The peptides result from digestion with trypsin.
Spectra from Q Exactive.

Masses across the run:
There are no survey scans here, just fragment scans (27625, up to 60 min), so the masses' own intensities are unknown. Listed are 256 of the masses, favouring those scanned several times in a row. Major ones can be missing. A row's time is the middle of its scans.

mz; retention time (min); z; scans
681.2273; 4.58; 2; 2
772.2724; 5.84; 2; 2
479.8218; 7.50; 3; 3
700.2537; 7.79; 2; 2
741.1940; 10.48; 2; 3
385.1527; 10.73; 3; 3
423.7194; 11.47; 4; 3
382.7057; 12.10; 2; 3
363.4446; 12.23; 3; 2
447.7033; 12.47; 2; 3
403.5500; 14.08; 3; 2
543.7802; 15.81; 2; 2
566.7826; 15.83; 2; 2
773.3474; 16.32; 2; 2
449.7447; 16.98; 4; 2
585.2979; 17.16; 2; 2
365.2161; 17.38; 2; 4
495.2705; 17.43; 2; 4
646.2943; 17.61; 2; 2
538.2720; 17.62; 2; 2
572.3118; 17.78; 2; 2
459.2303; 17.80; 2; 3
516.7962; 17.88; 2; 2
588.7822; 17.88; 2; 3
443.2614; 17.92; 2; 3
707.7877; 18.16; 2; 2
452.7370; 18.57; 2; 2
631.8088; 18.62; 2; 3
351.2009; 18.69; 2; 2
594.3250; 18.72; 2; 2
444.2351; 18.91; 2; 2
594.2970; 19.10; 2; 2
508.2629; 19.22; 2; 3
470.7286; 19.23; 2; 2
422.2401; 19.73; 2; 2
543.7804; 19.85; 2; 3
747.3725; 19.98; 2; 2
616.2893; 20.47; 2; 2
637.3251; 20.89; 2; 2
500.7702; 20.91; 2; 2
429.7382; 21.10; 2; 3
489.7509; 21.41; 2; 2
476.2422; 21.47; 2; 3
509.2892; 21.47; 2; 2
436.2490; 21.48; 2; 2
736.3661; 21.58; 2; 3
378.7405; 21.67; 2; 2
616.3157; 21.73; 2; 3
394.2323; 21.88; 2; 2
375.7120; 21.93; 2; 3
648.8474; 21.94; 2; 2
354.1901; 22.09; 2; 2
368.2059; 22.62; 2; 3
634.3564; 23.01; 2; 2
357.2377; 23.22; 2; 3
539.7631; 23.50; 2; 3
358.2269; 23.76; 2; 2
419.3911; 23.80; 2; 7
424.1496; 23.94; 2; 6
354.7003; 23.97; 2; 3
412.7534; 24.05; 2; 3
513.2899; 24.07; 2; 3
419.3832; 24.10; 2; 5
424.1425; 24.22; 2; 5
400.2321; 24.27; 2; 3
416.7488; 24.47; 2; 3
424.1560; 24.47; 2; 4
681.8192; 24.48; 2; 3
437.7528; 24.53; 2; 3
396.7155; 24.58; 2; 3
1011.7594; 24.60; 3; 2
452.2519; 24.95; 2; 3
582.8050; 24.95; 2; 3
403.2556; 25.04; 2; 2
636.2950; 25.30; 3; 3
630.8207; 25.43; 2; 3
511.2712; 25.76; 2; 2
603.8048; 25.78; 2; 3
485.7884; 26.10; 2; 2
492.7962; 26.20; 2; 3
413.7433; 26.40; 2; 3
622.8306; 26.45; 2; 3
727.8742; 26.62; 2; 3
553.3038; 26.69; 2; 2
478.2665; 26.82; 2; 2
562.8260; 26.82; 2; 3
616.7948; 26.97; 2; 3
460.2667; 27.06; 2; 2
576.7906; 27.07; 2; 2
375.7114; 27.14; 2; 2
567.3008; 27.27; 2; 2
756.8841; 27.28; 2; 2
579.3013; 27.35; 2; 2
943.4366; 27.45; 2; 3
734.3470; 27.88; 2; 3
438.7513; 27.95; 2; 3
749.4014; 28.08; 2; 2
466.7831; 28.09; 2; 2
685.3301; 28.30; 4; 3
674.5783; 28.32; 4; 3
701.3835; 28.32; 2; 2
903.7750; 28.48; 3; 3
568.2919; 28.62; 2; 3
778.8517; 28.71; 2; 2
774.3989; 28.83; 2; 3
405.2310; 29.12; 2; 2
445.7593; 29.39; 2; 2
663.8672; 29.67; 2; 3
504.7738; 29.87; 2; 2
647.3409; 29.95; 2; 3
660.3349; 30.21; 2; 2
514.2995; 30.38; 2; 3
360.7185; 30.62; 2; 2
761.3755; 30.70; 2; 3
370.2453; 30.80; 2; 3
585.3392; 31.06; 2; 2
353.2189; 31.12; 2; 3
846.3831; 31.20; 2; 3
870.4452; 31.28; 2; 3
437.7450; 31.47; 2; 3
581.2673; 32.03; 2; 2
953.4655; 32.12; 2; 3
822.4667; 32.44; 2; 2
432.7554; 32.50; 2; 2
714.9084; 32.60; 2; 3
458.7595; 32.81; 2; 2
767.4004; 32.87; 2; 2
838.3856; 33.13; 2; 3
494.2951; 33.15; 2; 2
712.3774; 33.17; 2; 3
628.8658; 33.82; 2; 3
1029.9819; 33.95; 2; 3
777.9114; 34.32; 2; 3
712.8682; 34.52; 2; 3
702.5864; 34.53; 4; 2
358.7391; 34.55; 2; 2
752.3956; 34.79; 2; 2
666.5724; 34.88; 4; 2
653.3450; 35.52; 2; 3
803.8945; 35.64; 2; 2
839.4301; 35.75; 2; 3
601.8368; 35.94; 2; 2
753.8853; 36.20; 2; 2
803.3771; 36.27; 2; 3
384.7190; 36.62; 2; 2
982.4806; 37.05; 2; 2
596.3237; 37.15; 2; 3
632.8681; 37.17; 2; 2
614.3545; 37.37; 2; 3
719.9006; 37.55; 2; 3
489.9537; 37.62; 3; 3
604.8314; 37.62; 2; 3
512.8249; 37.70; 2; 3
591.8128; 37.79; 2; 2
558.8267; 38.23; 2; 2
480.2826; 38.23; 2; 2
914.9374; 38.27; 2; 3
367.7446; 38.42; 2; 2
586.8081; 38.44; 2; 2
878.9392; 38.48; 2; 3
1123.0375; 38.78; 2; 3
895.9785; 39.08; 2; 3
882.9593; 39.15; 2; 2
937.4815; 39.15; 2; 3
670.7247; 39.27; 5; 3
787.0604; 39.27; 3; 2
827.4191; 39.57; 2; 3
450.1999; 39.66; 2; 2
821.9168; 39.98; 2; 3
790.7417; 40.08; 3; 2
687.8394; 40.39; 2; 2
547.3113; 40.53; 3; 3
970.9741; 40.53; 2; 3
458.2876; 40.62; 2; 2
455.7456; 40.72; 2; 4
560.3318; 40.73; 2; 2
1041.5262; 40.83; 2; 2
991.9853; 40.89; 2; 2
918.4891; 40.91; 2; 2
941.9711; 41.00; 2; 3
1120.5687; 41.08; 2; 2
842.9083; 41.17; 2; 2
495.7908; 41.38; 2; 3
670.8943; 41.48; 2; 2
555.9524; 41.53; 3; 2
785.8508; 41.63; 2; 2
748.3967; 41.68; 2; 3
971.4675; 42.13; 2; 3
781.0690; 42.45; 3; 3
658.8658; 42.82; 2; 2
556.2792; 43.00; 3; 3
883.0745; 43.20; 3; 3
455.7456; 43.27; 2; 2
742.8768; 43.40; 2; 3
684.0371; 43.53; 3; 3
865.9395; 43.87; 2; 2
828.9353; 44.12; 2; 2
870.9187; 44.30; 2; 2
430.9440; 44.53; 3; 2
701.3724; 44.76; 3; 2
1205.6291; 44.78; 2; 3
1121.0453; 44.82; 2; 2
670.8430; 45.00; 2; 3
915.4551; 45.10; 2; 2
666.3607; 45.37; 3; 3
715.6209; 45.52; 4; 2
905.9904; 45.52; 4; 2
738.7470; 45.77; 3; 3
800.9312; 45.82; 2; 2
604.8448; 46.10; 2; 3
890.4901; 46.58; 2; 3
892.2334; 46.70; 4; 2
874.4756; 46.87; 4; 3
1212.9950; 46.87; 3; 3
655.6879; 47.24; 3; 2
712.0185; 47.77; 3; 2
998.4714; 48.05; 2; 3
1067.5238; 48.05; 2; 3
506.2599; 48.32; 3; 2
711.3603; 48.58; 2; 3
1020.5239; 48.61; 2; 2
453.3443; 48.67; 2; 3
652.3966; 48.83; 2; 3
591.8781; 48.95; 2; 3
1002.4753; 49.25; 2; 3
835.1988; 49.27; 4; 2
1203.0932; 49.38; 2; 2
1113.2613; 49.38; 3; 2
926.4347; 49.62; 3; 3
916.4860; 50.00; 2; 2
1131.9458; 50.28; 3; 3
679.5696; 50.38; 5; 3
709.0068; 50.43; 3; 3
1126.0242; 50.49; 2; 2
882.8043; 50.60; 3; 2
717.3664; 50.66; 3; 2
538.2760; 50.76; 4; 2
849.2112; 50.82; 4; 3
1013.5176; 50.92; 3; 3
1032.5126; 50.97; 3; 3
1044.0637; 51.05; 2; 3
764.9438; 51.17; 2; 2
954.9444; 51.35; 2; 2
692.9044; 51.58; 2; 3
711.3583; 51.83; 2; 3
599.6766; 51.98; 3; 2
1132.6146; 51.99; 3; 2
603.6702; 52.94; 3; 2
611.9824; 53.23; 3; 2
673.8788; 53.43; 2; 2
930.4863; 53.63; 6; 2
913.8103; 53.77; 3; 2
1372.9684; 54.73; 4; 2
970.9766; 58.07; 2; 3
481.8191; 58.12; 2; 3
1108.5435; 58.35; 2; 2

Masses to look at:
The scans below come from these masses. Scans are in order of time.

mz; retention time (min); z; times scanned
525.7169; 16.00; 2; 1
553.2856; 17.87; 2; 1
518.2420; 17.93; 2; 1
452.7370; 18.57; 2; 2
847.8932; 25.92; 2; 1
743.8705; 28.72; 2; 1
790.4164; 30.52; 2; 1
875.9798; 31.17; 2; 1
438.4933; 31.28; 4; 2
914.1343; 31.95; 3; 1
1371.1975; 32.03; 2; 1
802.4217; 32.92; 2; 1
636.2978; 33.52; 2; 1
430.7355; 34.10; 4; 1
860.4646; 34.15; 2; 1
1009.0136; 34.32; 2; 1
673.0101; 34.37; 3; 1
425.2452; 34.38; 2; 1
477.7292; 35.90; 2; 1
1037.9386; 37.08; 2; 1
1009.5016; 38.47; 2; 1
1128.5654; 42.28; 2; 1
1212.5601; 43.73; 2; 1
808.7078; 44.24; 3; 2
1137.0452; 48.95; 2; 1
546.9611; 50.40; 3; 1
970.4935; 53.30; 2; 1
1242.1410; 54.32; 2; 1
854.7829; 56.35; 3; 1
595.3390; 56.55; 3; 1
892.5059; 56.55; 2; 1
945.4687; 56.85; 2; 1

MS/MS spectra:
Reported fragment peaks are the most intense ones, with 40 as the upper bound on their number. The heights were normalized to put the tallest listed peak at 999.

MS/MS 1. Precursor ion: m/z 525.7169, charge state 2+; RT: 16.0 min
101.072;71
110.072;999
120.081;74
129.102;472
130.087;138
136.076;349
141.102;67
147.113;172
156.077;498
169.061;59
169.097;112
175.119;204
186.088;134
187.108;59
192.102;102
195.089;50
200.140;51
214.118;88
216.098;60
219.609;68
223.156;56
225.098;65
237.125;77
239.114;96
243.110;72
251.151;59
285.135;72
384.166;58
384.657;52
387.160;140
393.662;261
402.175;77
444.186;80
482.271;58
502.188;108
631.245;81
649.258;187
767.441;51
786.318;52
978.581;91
Identified fragments: 110.072 -> imm. H, 120.081 -> imm. F, 136.076 -> imm. Y, 156.077 -> y1, 225.098 -> y2-H2O, 237.125 -> a2, 239.114 -> internal-TH, 243.110 -> y2, 285.135 -> internal-HF, 384.166 -> b3-H2O, 384.657 -> y7-H2O++, 387.160 -> y4, 393.662 -> y7++, 402.175 -> b3, 444.186 -> y8++, 502.188 -> y5, 631.245 -> y6-H2O, 649.258 -> y6, 786.318 -> y7
ID: YTHFDSGSH
Probability: 99%
Alternatives: n/a

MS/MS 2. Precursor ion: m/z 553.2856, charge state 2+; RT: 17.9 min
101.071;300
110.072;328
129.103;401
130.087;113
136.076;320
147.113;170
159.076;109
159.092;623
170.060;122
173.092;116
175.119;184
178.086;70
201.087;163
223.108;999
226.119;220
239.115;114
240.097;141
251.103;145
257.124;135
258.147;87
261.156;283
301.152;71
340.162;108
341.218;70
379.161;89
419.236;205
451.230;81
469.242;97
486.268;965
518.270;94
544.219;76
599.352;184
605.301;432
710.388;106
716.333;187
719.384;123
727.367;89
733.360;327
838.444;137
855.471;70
Identified fragments: 101.071 -> imm. Q, 129.103 -> y1-H2O, 130.087 -> y1-NH3, 136.076 -> imm. Y, 147.113 -> y1, 223.108 -> a2, 226.119 -> internal-PQ, 251.103 -> b2, 257.124 -> internal-QQ, 261.156 -> y2, 340.162 -> internal-PQN, 379.161 -> b3, 469.242 -> y4-NH3, 486.268 -> y4, 599.352 -> y5, 710.388 -> y6-NH3, 838.444 -> y7-NH3, 855.471 -> y7
ID: SYQQLPQNK
Probability: 99%
Alternatives: n/a

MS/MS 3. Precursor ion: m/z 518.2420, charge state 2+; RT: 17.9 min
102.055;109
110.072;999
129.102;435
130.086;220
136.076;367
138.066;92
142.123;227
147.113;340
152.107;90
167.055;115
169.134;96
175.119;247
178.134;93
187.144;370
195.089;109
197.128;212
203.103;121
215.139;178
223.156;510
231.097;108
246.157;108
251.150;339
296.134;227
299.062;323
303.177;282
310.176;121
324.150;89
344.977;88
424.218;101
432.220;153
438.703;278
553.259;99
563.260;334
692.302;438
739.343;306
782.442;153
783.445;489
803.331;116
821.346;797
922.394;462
Identified fragments: 102.055 -> imm. E, 175.119 -> y1, 187.144 -> a2, 197.128 -> b2-H2O, 215.139 -> b2, 303.177 -> y2, 432.220 -> y3, 563.260 -> y4, 692.302 -> y5, 803.331 -> y6-H2O, 821.346 -> y6, 922.394 -> y7
ID: LTEEMEQR
Probability: 99%
Alternatives: n/a

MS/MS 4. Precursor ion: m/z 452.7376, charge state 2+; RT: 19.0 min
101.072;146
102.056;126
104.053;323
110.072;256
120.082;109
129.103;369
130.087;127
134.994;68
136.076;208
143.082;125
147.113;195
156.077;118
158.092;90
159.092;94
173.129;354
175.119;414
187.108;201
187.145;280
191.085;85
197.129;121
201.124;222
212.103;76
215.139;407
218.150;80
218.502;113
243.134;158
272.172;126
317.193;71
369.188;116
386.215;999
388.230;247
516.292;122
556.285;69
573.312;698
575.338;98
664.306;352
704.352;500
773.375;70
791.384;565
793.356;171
Identified fragments: 101.072 -> imm. Q, 104.053 -> imm. M, 143.082 -> internal-AA, 158.092 -> y1-NH3, 173.129 -> a2, 175.119 -> y1, 201.124 -> b2, 317.193 -> y3, 388.230 -> y4, 516.292 -> y5, 556.285 -> y6-NH3, 573.312 -> y6, 704.352 -> y7, 773.375 -> y8-H2O, 791.384 -> y8
ID: LSMGQAAAR
Probability: 99%
Alternatives: n/a

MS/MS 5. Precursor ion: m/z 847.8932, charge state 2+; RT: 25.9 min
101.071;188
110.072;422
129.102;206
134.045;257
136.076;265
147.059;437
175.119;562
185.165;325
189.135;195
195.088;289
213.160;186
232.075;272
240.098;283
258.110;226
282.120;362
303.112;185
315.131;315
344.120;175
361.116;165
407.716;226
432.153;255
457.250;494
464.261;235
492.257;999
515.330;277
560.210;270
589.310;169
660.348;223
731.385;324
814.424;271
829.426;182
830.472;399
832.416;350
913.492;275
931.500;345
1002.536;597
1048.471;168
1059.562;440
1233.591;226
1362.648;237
Identified fragments: none made
ID: none found

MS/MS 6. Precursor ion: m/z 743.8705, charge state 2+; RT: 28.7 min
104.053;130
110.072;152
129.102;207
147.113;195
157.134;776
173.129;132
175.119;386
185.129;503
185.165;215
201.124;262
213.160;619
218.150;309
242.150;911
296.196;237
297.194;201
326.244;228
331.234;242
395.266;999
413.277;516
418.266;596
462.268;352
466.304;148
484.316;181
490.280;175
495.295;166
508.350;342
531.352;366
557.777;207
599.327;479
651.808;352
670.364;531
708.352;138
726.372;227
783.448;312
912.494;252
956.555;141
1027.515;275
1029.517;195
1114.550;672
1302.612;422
Identified fragments: 104.053 -> imm. M, 110.072 -> imm. H, 157.134 -> a2, 173.129 -> internal-SI-CO, 175.119 -> y1, 185.129 -> b2, 201.124 -> internal-SI, 242.150 -> b3, 462.268 -> y4, 557.777 -> y10++, 599.327 -> y5, 651.808 -> y12++, 670.364 -> y6, 708.352 -> y13++, 783.448 -> y7, 912.494 -> y8, 1027.515 -> y9, 1114.550 -> y10, 1302.612 -> y12
ID: ALGMSDELAHSSIR
Probability: 99%
Alternatives: n/a

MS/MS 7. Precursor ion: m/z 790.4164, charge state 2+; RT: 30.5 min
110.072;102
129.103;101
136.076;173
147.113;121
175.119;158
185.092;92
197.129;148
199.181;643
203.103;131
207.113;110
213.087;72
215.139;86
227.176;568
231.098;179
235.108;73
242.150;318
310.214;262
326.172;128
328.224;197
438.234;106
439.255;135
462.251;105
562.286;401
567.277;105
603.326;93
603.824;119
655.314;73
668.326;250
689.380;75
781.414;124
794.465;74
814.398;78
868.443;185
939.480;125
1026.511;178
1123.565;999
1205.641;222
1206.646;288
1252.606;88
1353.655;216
Identified fragments: 129.103 -> y1-H2O, 136.076 -> imm. Y, 147.113 -> y1, 185.092 -> internal-PS, 197.129 -> internal-LT-H2O, 199.181 -> a2, 203.103 -> internal-TE-CO, 213.087 -> internal-TE-H2O, 215.139 -> internal-LT, 227.176 -> b2, 231.098 -> internal-TE, 310.214 -> b3-H2O, 328.224 -> b3, 438.234 -> y3, 439.255 -> b4-H2O, 562.286 -> y10++, 567.277 -> y4, 668.326 -> y5, 781.414 -> y6, 868.443 -> y7, 939.480 -> y8, 1026.511 -> y9, 1123.565 -> y10, 1252.606 -> y11, 1353.655 -> y12
ID: ILTEPSASLTEQYK
Probability: 99%
Alternatives: n/a

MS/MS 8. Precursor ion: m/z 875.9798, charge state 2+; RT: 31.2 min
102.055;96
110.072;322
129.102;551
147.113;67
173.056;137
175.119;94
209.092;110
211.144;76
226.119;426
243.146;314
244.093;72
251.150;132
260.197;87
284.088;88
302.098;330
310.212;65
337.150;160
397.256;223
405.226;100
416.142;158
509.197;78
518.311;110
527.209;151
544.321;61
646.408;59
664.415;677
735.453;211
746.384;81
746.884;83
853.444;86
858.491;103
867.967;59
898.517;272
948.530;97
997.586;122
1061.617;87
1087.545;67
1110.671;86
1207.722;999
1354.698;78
Identified fragments: 102.055 -> imm. E, 110.072 -> imm. H, 129.102 -> y1-H2O, 147.113 -> y1, 173.056 -> b2, 211.144 -> internal-PL, 226.119 -> internal-APG, 243.146 -> internal-NK, 244.093 -> internal-EN, 251.150 -> internal-LH, 260.197 -> y2, 284.088 -> b3-H2O, 302.098 -> b3, 310.212 -> internal-PLV, 397.256 -> y3, 405.226 -> internal-PGLH, 416.142 -> b4, 518.311 -> internal-PGLHL, 527.209 -> b5-NH3, 664.415 -> y6, 735.453 -> y7, 746.384 -> b14++, 746.884 -> b14++ isotope, 853.444 -> b8, 898.517 -> y8, 997.586 -> y9, 1087.545 -> b10, 1110.671 -> y10, 1207.722 -> y11, 1354.698 -> b13
ID: DGENKPLVYAPGLHLK
Probability: 99%
Alternatives: n/a

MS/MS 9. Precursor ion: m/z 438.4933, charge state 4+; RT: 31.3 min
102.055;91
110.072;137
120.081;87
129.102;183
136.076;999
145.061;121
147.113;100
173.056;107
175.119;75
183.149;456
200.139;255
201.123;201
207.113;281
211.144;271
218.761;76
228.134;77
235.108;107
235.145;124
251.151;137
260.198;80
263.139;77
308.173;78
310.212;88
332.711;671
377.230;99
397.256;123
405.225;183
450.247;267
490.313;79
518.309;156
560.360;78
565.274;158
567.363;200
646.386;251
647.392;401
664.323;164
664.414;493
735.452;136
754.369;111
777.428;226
Same neutral mass as scan 8, at another charge and at about the same time. Recurring here: that scan's b2, y1, y2, y3, y6 and y7.
Identified fragments: 102.055 -> imm. E, 110.072 -> imm. H, 129.102 -> y1-H2O, 136.076 -> imm. Y, 145.061 -> a2, 147.113 -> y1, 173.056 -> b2, 183.149 -> internal-PL-CO, 207.113 -> internal-YA-CO, 211.144 -> internal-PL, 235.108 -> internal-YA, 235.145 -> internal-VY-CO, 251.151 -> internal-LH, 260.198 -> y2, 263.139 -> internal-VY, 308.173 -> internal-GLH, 310.212 -> internal-PLV, 332.711 -> y6++, 397.256 -> y3, 405.225 -> internal-PGLH, 518.309 -> internal-PGLHL, 567.363 -> y5, 647.392 -> y6-NH3, 664.414 -> y6, 735.452 -> y7, 754.369 -> b7
ID: DGENKPLVYAPGLHLK
Probability: 99%
Alternatives: n/a

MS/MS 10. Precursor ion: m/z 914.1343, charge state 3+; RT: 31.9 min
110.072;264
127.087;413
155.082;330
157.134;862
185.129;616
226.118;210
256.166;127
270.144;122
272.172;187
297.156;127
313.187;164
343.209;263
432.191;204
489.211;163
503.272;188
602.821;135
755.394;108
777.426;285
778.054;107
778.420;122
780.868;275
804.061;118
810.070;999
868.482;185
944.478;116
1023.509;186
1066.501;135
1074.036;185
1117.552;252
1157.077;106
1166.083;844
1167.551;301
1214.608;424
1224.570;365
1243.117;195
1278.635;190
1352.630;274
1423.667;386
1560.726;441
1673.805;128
Identified fragments: 110.072 -> imm. H, 127.087 -> internal-GP-CO, 155.082 -> internal-GP, 157.134 -> a2, 185.129 -> b2, 226.118 -> internal-AGP, 256.166 -> b3, 272.172 -> y2, 313.187 -> b4, 343.209 -> y3, 777.426 -> y7, 778.420 -> b17-H2O++, 780.868 -> y14++, 944.478 -> y17++, 1023.509 -> y19++, 1066.501 -> y9, 1074.036 -> y20++, 1117.552 -> y21++, 1157.077 -> y22-H2O++, 1166.083 -> y22++, 1167.551 -> y10, 1214.608 -> y23++, 1224.570 -> y11, 1243.117 -> y24++, 1278.635 -> y25++, 1352.630 -> y12, 1423.667 -> y13, 1560.726 -> y14, 1673.805 -> y15
ID: AIAGPPSTSATLIHAQGTC(pam)DTYAVAPR
Probability: 95%
Alternatives: n/a

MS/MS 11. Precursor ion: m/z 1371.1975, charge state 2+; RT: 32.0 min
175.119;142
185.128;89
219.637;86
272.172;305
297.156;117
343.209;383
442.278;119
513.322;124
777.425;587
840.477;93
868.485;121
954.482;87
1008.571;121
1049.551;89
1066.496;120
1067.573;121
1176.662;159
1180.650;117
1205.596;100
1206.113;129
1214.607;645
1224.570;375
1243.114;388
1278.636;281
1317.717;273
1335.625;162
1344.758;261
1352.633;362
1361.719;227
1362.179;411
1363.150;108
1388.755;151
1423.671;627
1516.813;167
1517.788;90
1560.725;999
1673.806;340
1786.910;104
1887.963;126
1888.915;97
Identified fragments: 175.119 -> y1, 185.128 -> b2, 272.172 -> y2, 343.209 -> y3, 442.278 -> y4, 777.425 -> y7, 954.482 -> b11, 1066.496 -> y9, 1067.573 -> b12, 1180.650 -> b13, 1205.596 -> y23-H2O++, 1214.607 -> y23++, 1224.570 -> y11, 1243.114 -> y24++, 1278.636 -> y25++, 1317.717 -> b14, 1352.633 -> y12, 1362.179 -> precursor-NH3++, 1388.755 -> b15, 1423.671 -> y13, 1516.813 -> b16, 1560.725 -> y14, 1673.806 -> y15, 1786.910 -> y16
ID: AIAGPPSTSATLIHAQGTC(pam)DTYAVAPR via the M+1 peak
Probability: 99%
Alternatives: n/a

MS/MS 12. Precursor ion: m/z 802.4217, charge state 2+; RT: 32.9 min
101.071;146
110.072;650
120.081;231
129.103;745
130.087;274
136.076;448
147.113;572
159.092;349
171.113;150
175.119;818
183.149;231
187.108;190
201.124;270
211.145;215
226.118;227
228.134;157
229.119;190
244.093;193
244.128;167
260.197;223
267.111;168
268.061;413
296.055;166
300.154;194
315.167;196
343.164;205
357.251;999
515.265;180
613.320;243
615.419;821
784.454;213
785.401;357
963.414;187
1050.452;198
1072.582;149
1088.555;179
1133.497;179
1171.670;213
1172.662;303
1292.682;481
Identified fragments: 110.072 -> imm. H, 129.103 -> y1-H2O, 130.087 -> y1-NH3, 136.076 -> imm. Y, 147.113 -> y1, 260.197 -> y2, 357.251 -> y3, 515.265 -> b4, 613.320 -> y11++, 1133.497 -> b10
ID: YTIHEAEMTGIPLK via the M+1 peak
Probability: 85%
Alternatives: n/a

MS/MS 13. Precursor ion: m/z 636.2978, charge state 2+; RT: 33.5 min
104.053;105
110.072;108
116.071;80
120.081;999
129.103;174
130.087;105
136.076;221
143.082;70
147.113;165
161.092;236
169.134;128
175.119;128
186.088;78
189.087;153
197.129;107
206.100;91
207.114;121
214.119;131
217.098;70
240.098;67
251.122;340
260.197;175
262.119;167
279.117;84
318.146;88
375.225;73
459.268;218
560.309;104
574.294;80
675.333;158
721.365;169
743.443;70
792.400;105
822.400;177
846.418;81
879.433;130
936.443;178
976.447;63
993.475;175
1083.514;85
Identified fragments: 104.053 -> imm. M, 120.081 -> imm. F, 175.119 -> y1, 214.119 -> internal-GVG, 251.122 -> a2, 262.119 -> internal-FN, 279.117 -> b2, 459.268 -> y5, 574.294 -> y6, 721.365 -> y7, 792.400 -> y8, 879.433 -> y9, 976.447 -> y10-NH3, 993.475 -> y10
ID: MFNSAFDGVGAR
Probability: 99%
Alternatives: n/a

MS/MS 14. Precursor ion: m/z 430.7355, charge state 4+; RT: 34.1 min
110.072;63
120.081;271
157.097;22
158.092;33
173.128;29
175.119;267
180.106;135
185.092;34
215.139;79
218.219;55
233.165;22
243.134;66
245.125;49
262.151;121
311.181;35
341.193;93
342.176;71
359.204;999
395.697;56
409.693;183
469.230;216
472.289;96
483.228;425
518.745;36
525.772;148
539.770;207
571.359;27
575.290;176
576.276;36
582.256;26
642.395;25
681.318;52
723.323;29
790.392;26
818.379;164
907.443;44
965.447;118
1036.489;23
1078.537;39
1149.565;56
Identified fragments: 110.072 -> imm. H, 120.081 -> imm. F, 157.097 -> internal-PS-CO, 158.092 -> y1-NH3, 175.119 -> y1, 180.106 -> y3++, 185.092 -> internal-PS, 215.139 -> a2, 243.134 -> b2, 245.125 -> y2-NH3, 262.151 -> y2, 341.193 -> y3-H2O, 342.176 -> y3-NH3, 359.204 -> y3, 409.693 -> b7++, 472.289 -> y4, 483.228 -> b8++, 539.770 -> b9++, 571.359 -> y5, 575.290 -> b10++, 582.256 -> b5, 642.395 -> y6, 681.318 -> b6, 818.379 -> b7, 965.447 -> b8, 1078.537 -> b9, 1149.565 -> b10
ID: LEDSHVHFLAVIPSR
Probability: 99%
Alternatives: n/a

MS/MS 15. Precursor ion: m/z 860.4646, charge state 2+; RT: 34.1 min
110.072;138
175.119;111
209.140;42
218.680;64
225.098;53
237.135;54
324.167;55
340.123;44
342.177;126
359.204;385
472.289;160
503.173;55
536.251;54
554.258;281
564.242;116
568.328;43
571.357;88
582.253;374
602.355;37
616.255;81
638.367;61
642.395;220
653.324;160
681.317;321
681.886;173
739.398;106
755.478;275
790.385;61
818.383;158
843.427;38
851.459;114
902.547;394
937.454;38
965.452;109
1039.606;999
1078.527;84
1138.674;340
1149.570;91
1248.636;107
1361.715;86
Same neutral mass as scan 14, in a different charge state and at about the same time. Shared peaks include scan 14's b8, b9, b10, y1, y3, y4, y5 and y6.
Identified fragments: 110.072 -> imm. H, 175.119 -> y1, 209.140 -> internal-HV-CO, 225.098 -> internal-SH, 237.135 -> internal-HV, 324.167 -> internal-SHV, 340.123 -> internal-DSH, 342.177 -> y3-NH3, 359.204 -> y3, 472.289 -> y4, 554.258 -> a5, 564.242 -> b5-H2O, 571.357 -> y5, 582.253 -> b5, 638.367 -> y11++, 642.395 -> y6, 653.324 -> a6, 681.317 -> b6, 681.886 -> y12++, 739.398 -> y13++, 755.478 -> y7, 790.385 -> a7, 818.383 -> b7, 851.459 -> precursor-H2O++, 902.547 -> y8, 937.454 -> a8, 965.452 -> b8, 1039.606 -> y9, 1078.527 -> b9, 1138.674 -> y10, 1149.570 -> b10, 1248.636 -> b11, 1361.715 -> b12
ID: LEDSHVHFLAVIPSR
Probability: 99%
Alternatives: n/a

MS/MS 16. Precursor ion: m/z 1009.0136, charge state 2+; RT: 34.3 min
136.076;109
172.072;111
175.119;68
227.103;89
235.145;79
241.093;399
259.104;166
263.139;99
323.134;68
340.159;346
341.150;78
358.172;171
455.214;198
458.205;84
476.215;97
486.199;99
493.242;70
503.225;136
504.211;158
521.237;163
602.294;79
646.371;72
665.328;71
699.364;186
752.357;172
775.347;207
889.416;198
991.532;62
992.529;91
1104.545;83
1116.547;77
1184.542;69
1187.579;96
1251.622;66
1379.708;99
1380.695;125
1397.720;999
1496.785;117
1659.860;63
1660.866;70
Identified fragments: 136.076 -> imm. Y, 172.072 -> b2, 235.145 -> internal-VY-CO, 241.093 -> b3-H2O, 259.104 -> b3, 263.139 -> internal-VY, 340.159 -> b4-H2O, 341.150 -> b4-NH3, 358.172 -> b4, 493.242 -> y9-NH3++, 503.225 -> b5-H2O, 504.211 -> b5-NH3, 521.237 -> b5, 602.294 -> b6-H2O, 646.371 -> internal-PLANIH, 665.328 -> y6, 699.364 -> y13++, 752.357 -> y7, 889.416 -> y8, 1116.547 -> y10, 1187.579 -> y11, 1379.708 -> y13-H2O, 1380.695 -> y13-NH3, 1397.720 -> y13, 1496.785 -> y14, 1659.860 -> y15, 1660.866 -> y15 isotope
ID: NGSVYVPLANIHSGQGEFK
Probability: 99%
Alternatives: n/a

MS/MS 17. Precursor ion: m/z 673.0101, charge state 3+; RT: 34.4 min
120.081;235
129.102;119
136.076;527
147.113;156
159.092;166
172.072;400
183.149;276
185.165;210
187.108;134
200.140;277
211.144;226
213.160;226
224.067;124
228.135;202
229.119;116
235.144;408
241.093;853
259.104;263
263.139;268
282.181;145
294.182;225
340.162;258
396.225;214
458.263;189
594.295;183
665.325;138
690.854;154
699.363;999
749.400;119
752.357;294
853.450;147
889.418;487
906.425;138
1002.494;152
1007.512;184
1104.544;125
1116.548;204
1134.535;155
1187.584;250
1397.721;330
The same neutral mass as scan 16, in a different charge state and at about the same time. The peaks in common include scan 16's b3, y6, y7, y8, y10, y11, y13 and y13++.
Identified fragments: 120.081 -> imm. F, 129.102 -> y1-H2O, 136.076 -> imm. Y, 147.113 -> y1, 172.072 -> b2, 183.149 -> internal-PL-CO, 187.108 -> internal-SV, 200.140 -> internal-NI-CO, 211.144 -> internal-PL, 228.135 -> internal-NI, 235.144 -> internal-VY-CO, 241.093 -> b3-H2O, 259.104 -> b3, 263.139 -> internal-VY, 282.181 -> internal-PLA, 294.182 -> y2, 340.162 -> b4-H2O, 396.225 -> internal-PLAN, 594.295 -> y11++, 665.325 -> y6, 690.854 -> y13-NH3++, 699.363 -> y13++, 752.357 -> y7, 889.418 -> y8, 1002.494 -> y9, 1116.548 -> y10, 1187.584 -> y11, 1397.721 -> y13
ID: NGSVYVPLANIHSGQGEFK
Probability: 99%
Alternatives: n/a

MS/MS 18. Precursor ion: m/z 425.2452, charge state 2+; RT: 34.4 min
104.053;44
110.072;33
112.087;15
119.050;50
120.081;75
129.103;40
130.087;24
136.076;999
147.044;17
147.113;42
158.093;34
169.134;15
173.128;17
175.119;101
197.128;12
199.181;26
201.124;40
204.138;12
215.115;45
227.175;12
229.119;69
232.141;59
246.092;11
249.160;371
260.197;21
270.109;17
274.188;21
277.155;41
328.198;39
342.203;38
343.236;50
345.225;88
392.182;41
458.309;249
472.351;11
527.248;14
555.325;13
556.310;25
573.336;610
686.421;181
Identified fragments: 112.087 -> imm. R-NH3, 136.076 -> imm. Y, 158.093 -> y1-NH3, 175.119 -> y1, 199.181 -> internal-LI-CO, 201.124 -> internal-LD-CO, 215.115 -> y2-NH3, 227.175 -> internal-LI, 229.119 -> internal-LD, 232.141 -> y2, 249.160 -> a2, 277.155 -> b2, 328.198 -> y3-NH3, 342.203 -> internal-LDL, 345.225 -> y3, 392.182 -> b3, 458.309 -> y4, 555.325 -> y5-H2O, 556.310 -> y5-NH3, 573.336 -> y5, 686.421 -> y6
ID: YLDLIGR
Probability: 99%
Alternatives: n/a

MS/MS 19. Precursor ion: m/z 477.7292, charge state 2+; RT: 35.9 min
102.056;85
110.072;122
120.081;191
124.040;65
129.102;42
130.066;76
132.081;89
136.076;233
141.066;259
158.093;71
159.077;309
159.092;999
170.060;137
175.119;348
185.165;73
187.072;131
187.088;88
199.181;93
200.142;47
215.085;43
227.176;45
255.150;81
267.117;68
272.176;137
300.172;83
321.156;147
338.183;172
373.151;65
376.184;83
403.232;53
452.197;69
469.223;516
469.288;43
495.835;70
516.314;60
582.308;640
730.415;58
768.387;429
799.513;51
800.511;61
Identified fragments: 102.056 -> imm. E, 136.076 -> imm. Y, 158.093 -> y1-NH3, 159.077 -> a2, 159.092 -> imm. W, 175.119 -> y1, 187.072 -> b2, 272.176 -> internal-WL-CO, 300.172 -> internal-WL, 321.156 -> y2-NH3, 338.183 -> y2, 373.151 -> b3, 376.184 -> y5-NH3++, 452.197 -> y3-NH3, 469.223 -> y3, 582.308 -> y4, 768.387 -> y5
ID: GEWLMYR
Probability: 99%
Alternatives: n/a

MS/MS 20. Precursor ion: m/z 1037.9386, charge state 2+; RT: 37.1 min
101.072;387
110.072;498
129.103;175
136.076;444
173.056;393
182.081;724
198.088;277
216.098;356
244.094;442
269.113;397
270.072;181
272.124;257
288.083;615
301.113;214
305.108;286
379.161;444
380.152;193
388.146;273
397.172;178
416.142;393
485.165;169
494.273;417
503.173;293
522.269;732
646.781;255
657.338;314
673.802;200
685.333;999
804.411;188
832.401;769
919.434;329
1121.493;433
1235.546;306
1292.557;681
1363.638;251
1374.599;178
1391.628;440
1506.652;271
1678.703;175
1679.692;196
Identified fragments: 101.072 -> imm. Q, 110.072 -> imm. H, 136.076 -> imm. Y, 173.056 -> internal-DG, 182.081 -> y1, 198.088 -> internal-QS-H2O, 216.098 -> internal-QS, 244.094 -> internal-DQ, 269.113 -> y2, 272.124 -> b3, 288.083 -> internal-DGD, 301.113 -> internal-GDQ, 379.161 -> y3-H2O, 388.146 -> internal-GDQS, 397.172 -> y3, 416.142 -> internal-DGDQ, 494.273 -> a5, 522.269 -> b5, 646.781 -> b12++, 657.338 -> a6, 685.333 -> b6, 804.411 -> a7, 832.401 -> b7, 919.434 -> b8, 1121.493 -> b10, 1235.546 -> b11, 1292.557 -> b12, 1363.638 -> a13, 1374.599 -> b13-NH3, 1391.628 -> b13, 1506.652 -> b14, 1678.703 -> b16, 1679.692 -> b16 isotope
ID: VDGLHYFSSDNGVDGDQSY
Probability: 99%
Alternatives: n/a

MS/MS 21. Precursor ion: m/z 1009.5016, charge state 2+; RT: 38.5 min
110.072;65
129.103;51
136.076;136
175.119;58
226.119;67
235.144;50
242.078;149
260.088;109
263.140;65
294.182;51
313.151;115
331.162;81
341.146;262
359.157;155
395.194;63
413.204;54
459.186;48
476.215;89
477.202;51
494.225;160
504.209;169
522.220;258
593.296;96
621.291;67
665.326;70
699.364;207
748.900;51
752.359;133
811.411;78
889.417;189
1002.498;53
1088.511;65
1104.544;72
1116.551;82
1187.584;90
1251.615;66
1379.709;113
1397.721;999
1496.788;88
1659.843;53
Against scan 16, the neutral mass is about 0.98 Da heavier. Shared peaks include scan 16's y7, y8, y10, y11, y13, y13++, y14 and y15. Shifted by that mass: that scan's b3 to 260.088, b4 to 359.157, b5 to 522.220.
Identified fragments: 110.072 -> imm. H, 129.103 -> y1-H2O, 136.076 -> imm. Y, 235.144 -> internal-VY-CO, 242.078 -> b3-H2O, 260.088 -> b3, 263.140 -> internal-VY, 294.182 -> y2, 331.162 -> a4, 341.146 -> b4-H2O, 359.157 -> b4, 494.225 -> a5, 504.209 -> b5-H2O, 522.220 -> b5, 593.296 -> a6, 621.291 -> b6, 665.326 -> y6, 699.364 -> y13++, 748.900 -> y14++, 752.359 -> y7, 889.417 -> y8, 1002.498 -> y9, 1116.551 -> y10, 1187.584 -> y11, 1379.709 -> y13-H2O, 1397.721 -> y13, 1496.788 -> y14, 1659.843 -> y15
ID: N(deam)GSVYVPLANIHSGQGEFK
Probability: 98%
Alternatives: n/a

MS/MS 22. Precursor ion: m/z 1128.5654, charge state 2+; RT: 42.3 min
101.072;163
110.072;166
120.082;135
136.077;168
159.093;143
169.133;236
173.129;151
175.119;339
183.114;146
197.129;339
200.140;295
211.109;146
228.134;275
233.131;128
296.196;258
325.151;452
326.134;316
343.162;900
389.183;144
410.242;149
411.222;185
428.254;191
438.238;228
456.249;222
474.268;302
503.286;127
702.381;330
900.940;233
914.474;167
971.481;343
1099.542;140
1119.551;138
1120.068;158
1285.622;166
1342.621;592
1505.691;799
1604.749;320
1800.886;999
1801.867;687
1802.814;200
Identified fragments: 101.072 -> a1, 136.077 -> imm. Y, 169.133 -> internal-PV-CO, 175.119 -> y1, 197.129 -> internal-PV, 200.140 -> a2, 211.109 -> b2-NH3, 228.134 -> b2, 296.196 -> internal-PVV, 325.151 -> b3-H2O, 326.134 -> b3-NH3, 343.162 -> b3, 428.254 -> a4, 438.238 -> b4-H2O, 456.249 -> b4, 474.268 -> y4, 702.381 -> y6, 900.940 -> y17++, 914.474 -> y8, 971.481 -> y9, 1099.542 -> y10, 1119.551 -> precursor-H2O++, 1120.068 -> precursor-NH3++, 1285.622 -> b12, 1342.621 -> y13, 1505.691 -> y14, 1604.749 -> y15, 1800.886 -> y17
ID: QVDIPVVYGGEQGPDLDEVAR
Probability: 99%
Alternatives: n/a

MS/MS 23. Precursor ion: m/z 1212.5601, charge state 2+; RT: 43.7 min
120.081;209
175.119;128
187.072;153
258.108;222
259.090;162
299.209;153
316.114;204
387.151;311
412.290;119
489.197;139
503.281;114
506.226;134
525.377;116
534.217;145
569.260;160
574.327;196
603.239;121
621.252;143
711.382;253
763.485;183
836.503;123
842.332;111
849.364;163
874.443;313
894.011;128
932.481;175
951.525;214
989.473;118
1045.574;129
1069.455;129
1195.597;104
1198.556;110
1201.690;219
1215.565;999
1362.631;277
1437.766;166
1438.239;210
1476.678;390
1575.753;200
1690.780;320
Identified fragments: 120.081 -> imm. F, 187.072 -> internal-GE, 258.108 -> b3, 316.114 -> internal-GEE, 387.151 -> b4, 489.197 -> internal-FPED, 503.281 -> y4, 506.226 -> a5, 534.217 -> b5, 574.327 -> y5, 603.239 -> b6-H2O, 621.252 -> b6, 711.382 -> y6, 849.364 -> b8, 874.443 -> y7, 989.473 -> y8, 1215.565 -> y10, 1362.631 -> y11, 1476.678 -> y12, 1575.753 -> y13, 1690.780 -> y14
ID: AGEEFSIDVNFPEDYHAENLK
Probability: 99%
Alternatives: n/a

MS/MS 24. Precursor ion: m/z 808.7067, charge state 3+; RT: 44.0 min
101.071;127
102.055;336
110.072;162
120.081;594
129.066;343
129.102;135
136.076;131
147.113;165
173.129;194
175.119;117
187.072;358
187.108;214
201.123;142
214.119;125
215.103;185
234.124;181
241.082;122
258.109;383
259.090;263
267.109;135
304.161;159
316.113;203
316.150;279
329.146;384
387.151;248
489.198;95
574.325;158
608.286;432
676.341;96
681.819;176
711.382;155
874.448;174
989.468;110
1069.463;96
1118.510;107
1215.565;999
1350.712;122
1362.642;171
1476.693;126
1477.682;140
The same neutral mass as scan 23, in a different charge state and at about the same time. Shared peaks include that scan's b4, y5, y6, y7, y8, y10, y11 and y12.
Identified fragments: 101.071 -> a2, 102.055 -> imm. E, 110.072 -> imm. H, 120.081 -> imm. F, 129.066 -> b2, 129.102 -> y1-H2O, 136.076 -> imm. Y, 147.113 -> y1, 173.129 -> internal-SI-CO, 187.072 -> internal-GE, 187.108 -> internal-DV-CO, 201.123 -> internal-SI, 214.119 -> internal-VN, 215.103 -> internal-DV, 258.109 -> b3, 316.113 -> internal-GEE, 316.150 -> internal-SID, 329.146 -> internal-DVN, 387.151 -> b4, 489.198 -> internal-FPED, 574.325 -> y5, 608.286 -> y10++, 681.819 -> y11++, 711.382 -> y6, 874.448 -> y7, 989.468 -> y8, 1118.510 -> y9, 1215.565 -> y10, 1362.642 -> y11, 1476.693 -> y12
ID: AGEEFSIDVNFPEDYHAENLK
Probability: 99%
Alternatives: n/a

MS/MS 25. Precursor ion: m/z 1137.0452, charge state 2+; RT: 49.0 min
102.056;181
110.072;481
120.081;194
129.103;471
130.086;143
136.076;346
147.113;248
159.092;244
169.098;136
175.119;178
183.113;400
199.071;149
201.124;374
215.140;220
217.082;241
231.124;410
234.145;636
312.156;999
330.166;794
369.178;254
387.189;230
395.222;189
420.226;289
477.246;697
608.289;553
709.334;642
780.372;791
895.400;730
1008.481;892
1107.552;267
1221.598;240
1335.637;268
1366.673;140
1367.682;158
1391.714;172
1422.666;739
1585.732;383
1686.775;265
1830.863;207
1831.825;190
Identified fragments: 102.056 -> imm. E, 129.103 -> y1-H2O, 130.086 -> y1-NH3, 136.076 -> imm. Y, 147.113 -> y1, 159.092 -> imm. W, 183.113 -> b2-H2O, 199.071 -> internal-SE-H2O, 201.124 -> b2, 217.082 -> internal-SE, 234.145 -> y2, 312.156 -> b3-H2O, 330.166 -> b3, 387.189 -> internal-SELG, 420.226 -> y3, 477.246 -> y4, 608.289 -> y5, 709.334 -> y6, 780.372 -> y7, 895.400 -> y8, 1008.481 -> y9, 1107.552 -> y10, 1221.598 -> y11, 1335.637 -> y12, 1422.666 -> y13, 1585.732 -> y14, 1686.775 -> y15
ID: LSELGSTYSNNVLDATMGWSK
Probability: 99%
Alternatives: n/a

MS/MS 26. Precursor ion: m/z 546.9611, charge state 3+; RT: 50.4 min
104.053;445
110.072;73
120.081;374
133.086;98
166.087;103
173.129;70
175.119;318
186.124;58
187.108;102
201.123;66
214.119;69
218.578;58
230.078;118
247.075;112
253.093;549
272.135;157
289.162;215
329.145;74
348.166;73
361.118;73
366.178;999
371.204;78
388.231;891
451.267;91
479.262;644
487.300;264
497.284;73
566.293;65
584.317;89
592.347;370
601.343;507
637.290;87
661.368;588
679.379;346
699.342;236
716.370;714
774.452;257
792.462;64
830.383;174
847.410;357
Identified fragments: 104.053 -> imm. M, 110.072 -> imm. H, 173.129 -> internal-LS-CO, 175.119 -> y1, 186.124 -> internal-NV-CO, 201.123 -> internal-LS, 214.119 -> internal-NV, 230.078 -> internal-DN, 247.075 -> internal-MD, 253.093 -> b2, 272.135 -> y2-NH3, 289.162 -> y2, 329.145 -> internal-DNV, 348.166 -> b3-H2O, 361.118 -> internal-MDN, 366.178 -> b3, 371.204 -> y3-NH3, 388.231 -> y3, 451.267 -> a4, 479.262 -> b4, 487.300 -> y4, 584.317 -> y5-NH3, 592.347 -> b5, 601.343 -> y5, 661.368 -> b6-H2O, 679.379 -> b6, 699.342 -> y6-NH3, 716.370 -> y6, 774.452 -> b7-H2O, 792.462 -> b7, 830.383 -> y7-NH3, 847.410 -> y7
ID: DHLILSIMDNVVNR
Probability: 99%
Alternatives: n/a

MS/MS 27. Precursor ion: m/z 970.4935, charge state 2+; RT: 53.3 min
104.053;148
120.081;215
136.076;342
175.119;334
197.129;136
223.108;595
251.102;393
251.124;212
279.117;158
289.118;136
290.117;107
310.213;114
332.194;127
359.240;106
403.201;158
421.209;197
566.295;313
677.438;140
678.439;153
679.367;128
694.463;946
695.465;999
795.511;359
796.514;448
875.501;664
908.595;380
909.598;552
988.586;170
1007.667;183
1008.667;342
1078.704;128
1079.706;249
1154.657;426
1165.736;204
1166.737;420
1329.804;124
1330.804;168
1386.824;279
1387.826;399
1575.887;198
Identified fragments: 104.053 -> imm. M, 120.081 -> imm. F, 251.124 -> a2, 279.117 -> b2, 332.194 -> y3, 566.295 -> y5, 875.501 -> y8, 988.586 -> y9
ID: MFSNTEELLPVISFNAK
Probability: 90%
Alternatives: n/a
Probable second peptide in the scan: SYIGMGYSAVLTPPVILR (2+, m/z 969.04): 175.119 -> y1, 251.102 -> b2, 421.209 -> b4, 694.463 -> y6, 795.511 -> y7, 908.595 -> y8, 1007.667 -> y9, 1078.704 -> y10, 1165.736 -> y11

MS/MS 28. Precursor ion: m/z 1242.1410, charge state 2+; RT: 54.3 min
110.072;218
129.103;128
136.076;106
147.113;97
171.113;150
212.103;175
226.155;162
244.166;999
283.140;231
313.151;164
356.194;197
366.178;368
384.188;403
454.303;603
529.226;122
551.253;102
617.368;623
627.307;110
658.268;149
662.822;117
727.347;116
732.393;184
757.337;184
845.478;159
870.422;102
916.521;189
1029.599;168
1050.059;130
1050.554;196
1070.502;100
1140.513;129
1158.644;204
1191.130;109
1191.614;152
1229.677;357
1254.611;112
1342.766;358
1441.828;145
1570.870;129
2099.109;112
Identified fragments: none made
ID: none found

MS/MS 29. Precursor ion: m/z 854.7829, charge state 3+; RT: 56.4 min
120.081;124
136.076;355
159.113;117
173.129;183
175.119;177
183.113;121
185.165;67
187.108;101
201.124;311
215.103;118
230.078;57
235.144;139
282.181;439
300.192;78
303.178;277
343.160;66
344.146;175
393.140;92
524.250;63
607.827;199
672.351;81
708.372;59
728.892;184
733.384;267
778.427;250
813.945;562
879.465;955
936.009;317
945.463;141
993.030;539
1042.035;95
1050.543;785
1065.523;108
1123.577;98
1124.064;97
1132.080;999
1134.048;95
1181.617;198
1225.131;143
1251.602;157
Identified fragments: 136.076 -> imm. Y, 159.113 -> internal-SV-CO, 173.129 -> a2, 175.119 -> y1, 183.113 -> b2-H2O, 187.108 -> internal-SV, 201.124 -> b2, 230.078 -> internal-DN, 282.181 -> b3-H2O, 300.192 -> b3, 303.178 -> y2, 343.160 -> internal-DNL, 393.140 -> internal-YDN, 607.827 -> y10++, 672.351 -> y11++, 728.892 -> y12++, 733.384 -> y6, 778.427 -> y13++, 813.945 -> y14++, 879.465 -> y15++, 936.009 -> y16++, 945.463 -> y8, 993.030 -> y17++, 1042.035 -> y18-NH3++, 1050.543 -> y18++, 1132.080 -> y19++, 1181.617 -> y20++, 1225.131 -> y21++
ID: LSVYDNLMAVLEIRPDLTSEQR
Probability: 99%
Alternatives: n/a

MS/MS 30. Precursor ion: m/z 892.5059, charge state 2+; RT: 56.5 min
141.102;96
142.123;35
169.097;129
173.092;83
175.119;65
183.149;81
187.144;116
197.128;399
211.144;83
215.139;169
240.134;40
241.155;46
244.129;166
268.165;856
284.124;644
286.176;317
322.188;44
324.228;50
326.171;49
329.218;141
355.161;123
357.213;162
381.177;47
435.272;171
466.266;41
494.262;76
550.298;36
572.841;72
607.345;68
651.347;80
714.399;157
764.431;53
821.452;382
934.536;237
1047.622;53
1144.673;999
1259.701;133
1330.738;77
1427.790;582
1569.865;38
Identified fragments: 141.102 -> internal-AP-CO, 169.097 -> internal-AP, 173.092 -> internal-TA, 175.119 -> y1, 183.149 -> internal-PI-CO, 187.144 -> a2, 197.128 -> b2-H2O, 211.144 -> internal-PI, 215.139 -> b2, 240.134 -> internal-AAP, 244.129 -> internal-TAA, 268.165 -> b3-H2O, 284.124 -> internal-PAD, 286.176 -> b3, 322.188 -> y2, 324.228 -> internal-PIL, 326.171 -> internal-DPI, 329.218 -> a4, 355.161 -> internal-APAD, 357.213 -> b4, 381.177 -> internal-PADP, 435.272 -> y3, 494.262 -> internal-PADPI, 550.298 -> y4, 572.841 -> y10++, 607.345 -> internal-PADPIL, 651.347 -> y5, 714.399 -> y13++, 764.431 -> y6, 821.452 -> y7, 934.536 -> y8, 1047.622 -> y9, 1144.673 -> y10, 1259.701 -> y11, 1330.738 -> y12, 1427.790 -> y13, 1569.865 -> y15
ID: ITAAPADPILGLTDIFR
Probability: 99%
Alternatives: n/a

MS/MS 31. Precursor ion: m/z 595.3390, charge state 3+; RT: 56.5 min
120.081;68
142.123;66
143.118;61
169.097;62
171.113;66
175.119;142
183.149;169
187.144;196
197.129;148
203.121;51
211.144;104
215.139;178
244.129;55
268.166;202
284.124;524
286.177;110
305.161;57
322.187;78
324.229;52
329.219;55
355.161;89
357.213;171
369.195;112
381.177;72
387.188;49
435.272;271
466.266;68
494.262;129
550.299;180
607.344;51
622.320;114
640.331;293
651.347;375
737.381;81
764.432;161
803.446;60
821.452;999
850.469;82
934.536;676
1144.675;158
The same neutral mass as scan 30, at another charge and at about the same time. The peaks in common include scan 30's y2, y3, y4, y5, y6, y7, y8 and y10.
Identified fragments: 120.081 -> imm. F, 143.118 -> internal-LG-CO, 169.097 -> internal-AP, 171.113 -> internal-LG, 175.119 -> y1, 183.149 -> internal-PI-CO, 187.144 -> a2, 197.129 -> b2-H2O, 211.144 -> internal-PI, 215.139 -> b2, 244.129 -> internal-TAA, 268.166 -> b3-H2O, 284.124 -> internal-PAD, 286.177 -> b3, 305.161 -> y2-NH3, 322.187 -> y2, 324.229 -> internal-PIL, 329.219 -> a4, 355.161 -> internal-APAD, 357.213 -> b4, 381.177 -> internal-PADP, 387.188 -> internal-GLTD, 435.272 -> y3, 494.262 -> internal-PADPI, 550.299 -> y4, 607.344 -> internal-PADPIL, 622.320 -> b7-H2O, 640.331 -> b7, 651.347 -> y5, 737.381 -> b8, 764.432 -> y6, 803.446 -> y7-H2O, 821.452 -> y7, 850.469 -> b9, 934.536 -> y8, 1144.675 -> y10
ID: ITAAPADPILGLTDIFR
Probability: 99%
Alternatives: n/a

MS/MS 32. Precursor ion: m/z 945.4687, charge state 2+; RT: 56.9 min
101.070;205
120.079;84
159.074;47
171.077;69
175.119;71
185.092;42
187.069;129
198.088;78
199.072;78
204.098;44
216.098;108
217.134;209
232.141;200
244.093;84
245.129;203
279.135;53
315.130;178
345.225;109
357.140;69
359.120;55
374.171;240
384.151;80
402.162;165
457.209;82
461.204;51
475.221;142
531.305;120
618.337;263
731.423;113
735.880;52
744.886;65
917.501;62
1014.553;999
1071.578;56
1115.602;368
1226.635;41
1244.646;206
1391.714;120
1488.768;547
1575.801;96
Identified fragments: 101.070 -> imm. Q, 120.079 -> imm. F, 159.074 -> a2, 175.119 -> y1, 185.092 -> internal-SP, 187.069 -> b2, 198.088 -> internal-QS-H2O, 216.098 -> internal-QS, 217.134 -> internal-PF-CO, 232.141 -> y2, 244.093 -> internal-DQ, 245.129 -> internal-PF, 315.130 -> b3, 345.225 -> y3, 374.171 -> internal-PFE, 384.151 -> b4-H2O, 402.162 -> b4, 461.204 -> internal-SPFE, 475.221 -> internal-PFET, 531.305 -> y4, 618.337 -> y5, 731.423 -> y6, 735.880 -> y12-H2O++, 744.886 -> y12++, 917.501 -> y7, 1014.553 -> y8, 1115.602 -> y9, 1226.635 -> y10-H2O, 1244.646 -> y10, 1391.714 -> y11, 1488.768 -> y12, 1575.801 -> y13
ID: ADQSPFETPWLSWIGR
Probability: 99%
Alternatives: n/a

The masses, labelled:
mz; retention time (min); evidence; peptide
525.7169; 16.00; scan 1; YTHFDSGSH
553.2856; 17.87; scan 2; SYQQLPQNK
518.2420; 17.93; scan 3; LTEEMEQR
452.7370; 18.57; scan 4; LSMGQAAAR
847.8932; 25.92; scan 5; not assigned
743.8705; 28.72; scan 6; ALGMSDELAHSSIR
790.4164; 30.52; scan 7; ILTEPSASLTEQYK
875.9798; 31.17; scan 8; DGENKPLVYAPGLHLK
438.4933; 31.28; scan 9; DGENKPLVYAPGLHLK
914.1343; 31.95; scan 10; AIAGPPSTSATLIHAQGTC(pam)DTYAVAPR
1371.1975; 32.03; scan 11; AIAGPPSTSATLIHAQGTC(pam)DTYAVAPR via the M+1 peak
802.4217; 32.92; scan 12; YTIHEAEMTGIPLK via the M+1 peak
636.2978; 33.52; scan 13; MFNSAFDGVGAR
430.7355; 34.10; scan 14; LEDSHVHFLAVIPSR
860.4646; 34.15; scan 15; LEDSHVHFLAVIPSR
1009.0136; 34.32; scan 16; NGSVYVPLANIHSGQGEFK
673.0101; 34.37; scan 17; NGSVYVPLANIHSGQGEFK
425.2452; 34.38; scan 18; YLDLIGR
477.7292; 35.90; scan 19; GEWLMYR
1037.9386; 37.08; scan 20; VDGLHYFSSDNGVDGDQSY
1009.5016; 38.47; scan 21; N(deam)GSVYVPLANIHSGQGEFK
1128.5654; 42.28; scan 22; QVDIPVVYGGEQGPDLDEVAR
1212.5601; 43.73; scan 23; AGEEFSIDVNFPEDYHAENLK
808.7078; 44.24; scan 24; AGEEFSIDVNFPEDYHAENLK
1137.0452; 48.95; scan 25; LSELGSTYSNNVLDATMGWSK
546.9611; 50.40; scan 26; DHLILSIMDNVVNR
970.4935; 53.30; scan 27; MFSNTEELLPVISFNAK
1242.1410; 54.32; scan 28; not assigned
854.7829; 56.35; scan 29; LSVYDNLMAVLEIRPDLTSEQR
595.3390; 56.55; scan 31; ITAAPADPILGLTDIFR
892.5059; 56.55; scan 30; ITAAPADPILGLTDIFR
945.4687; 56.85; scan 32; ADQSPFETPWLSWIGR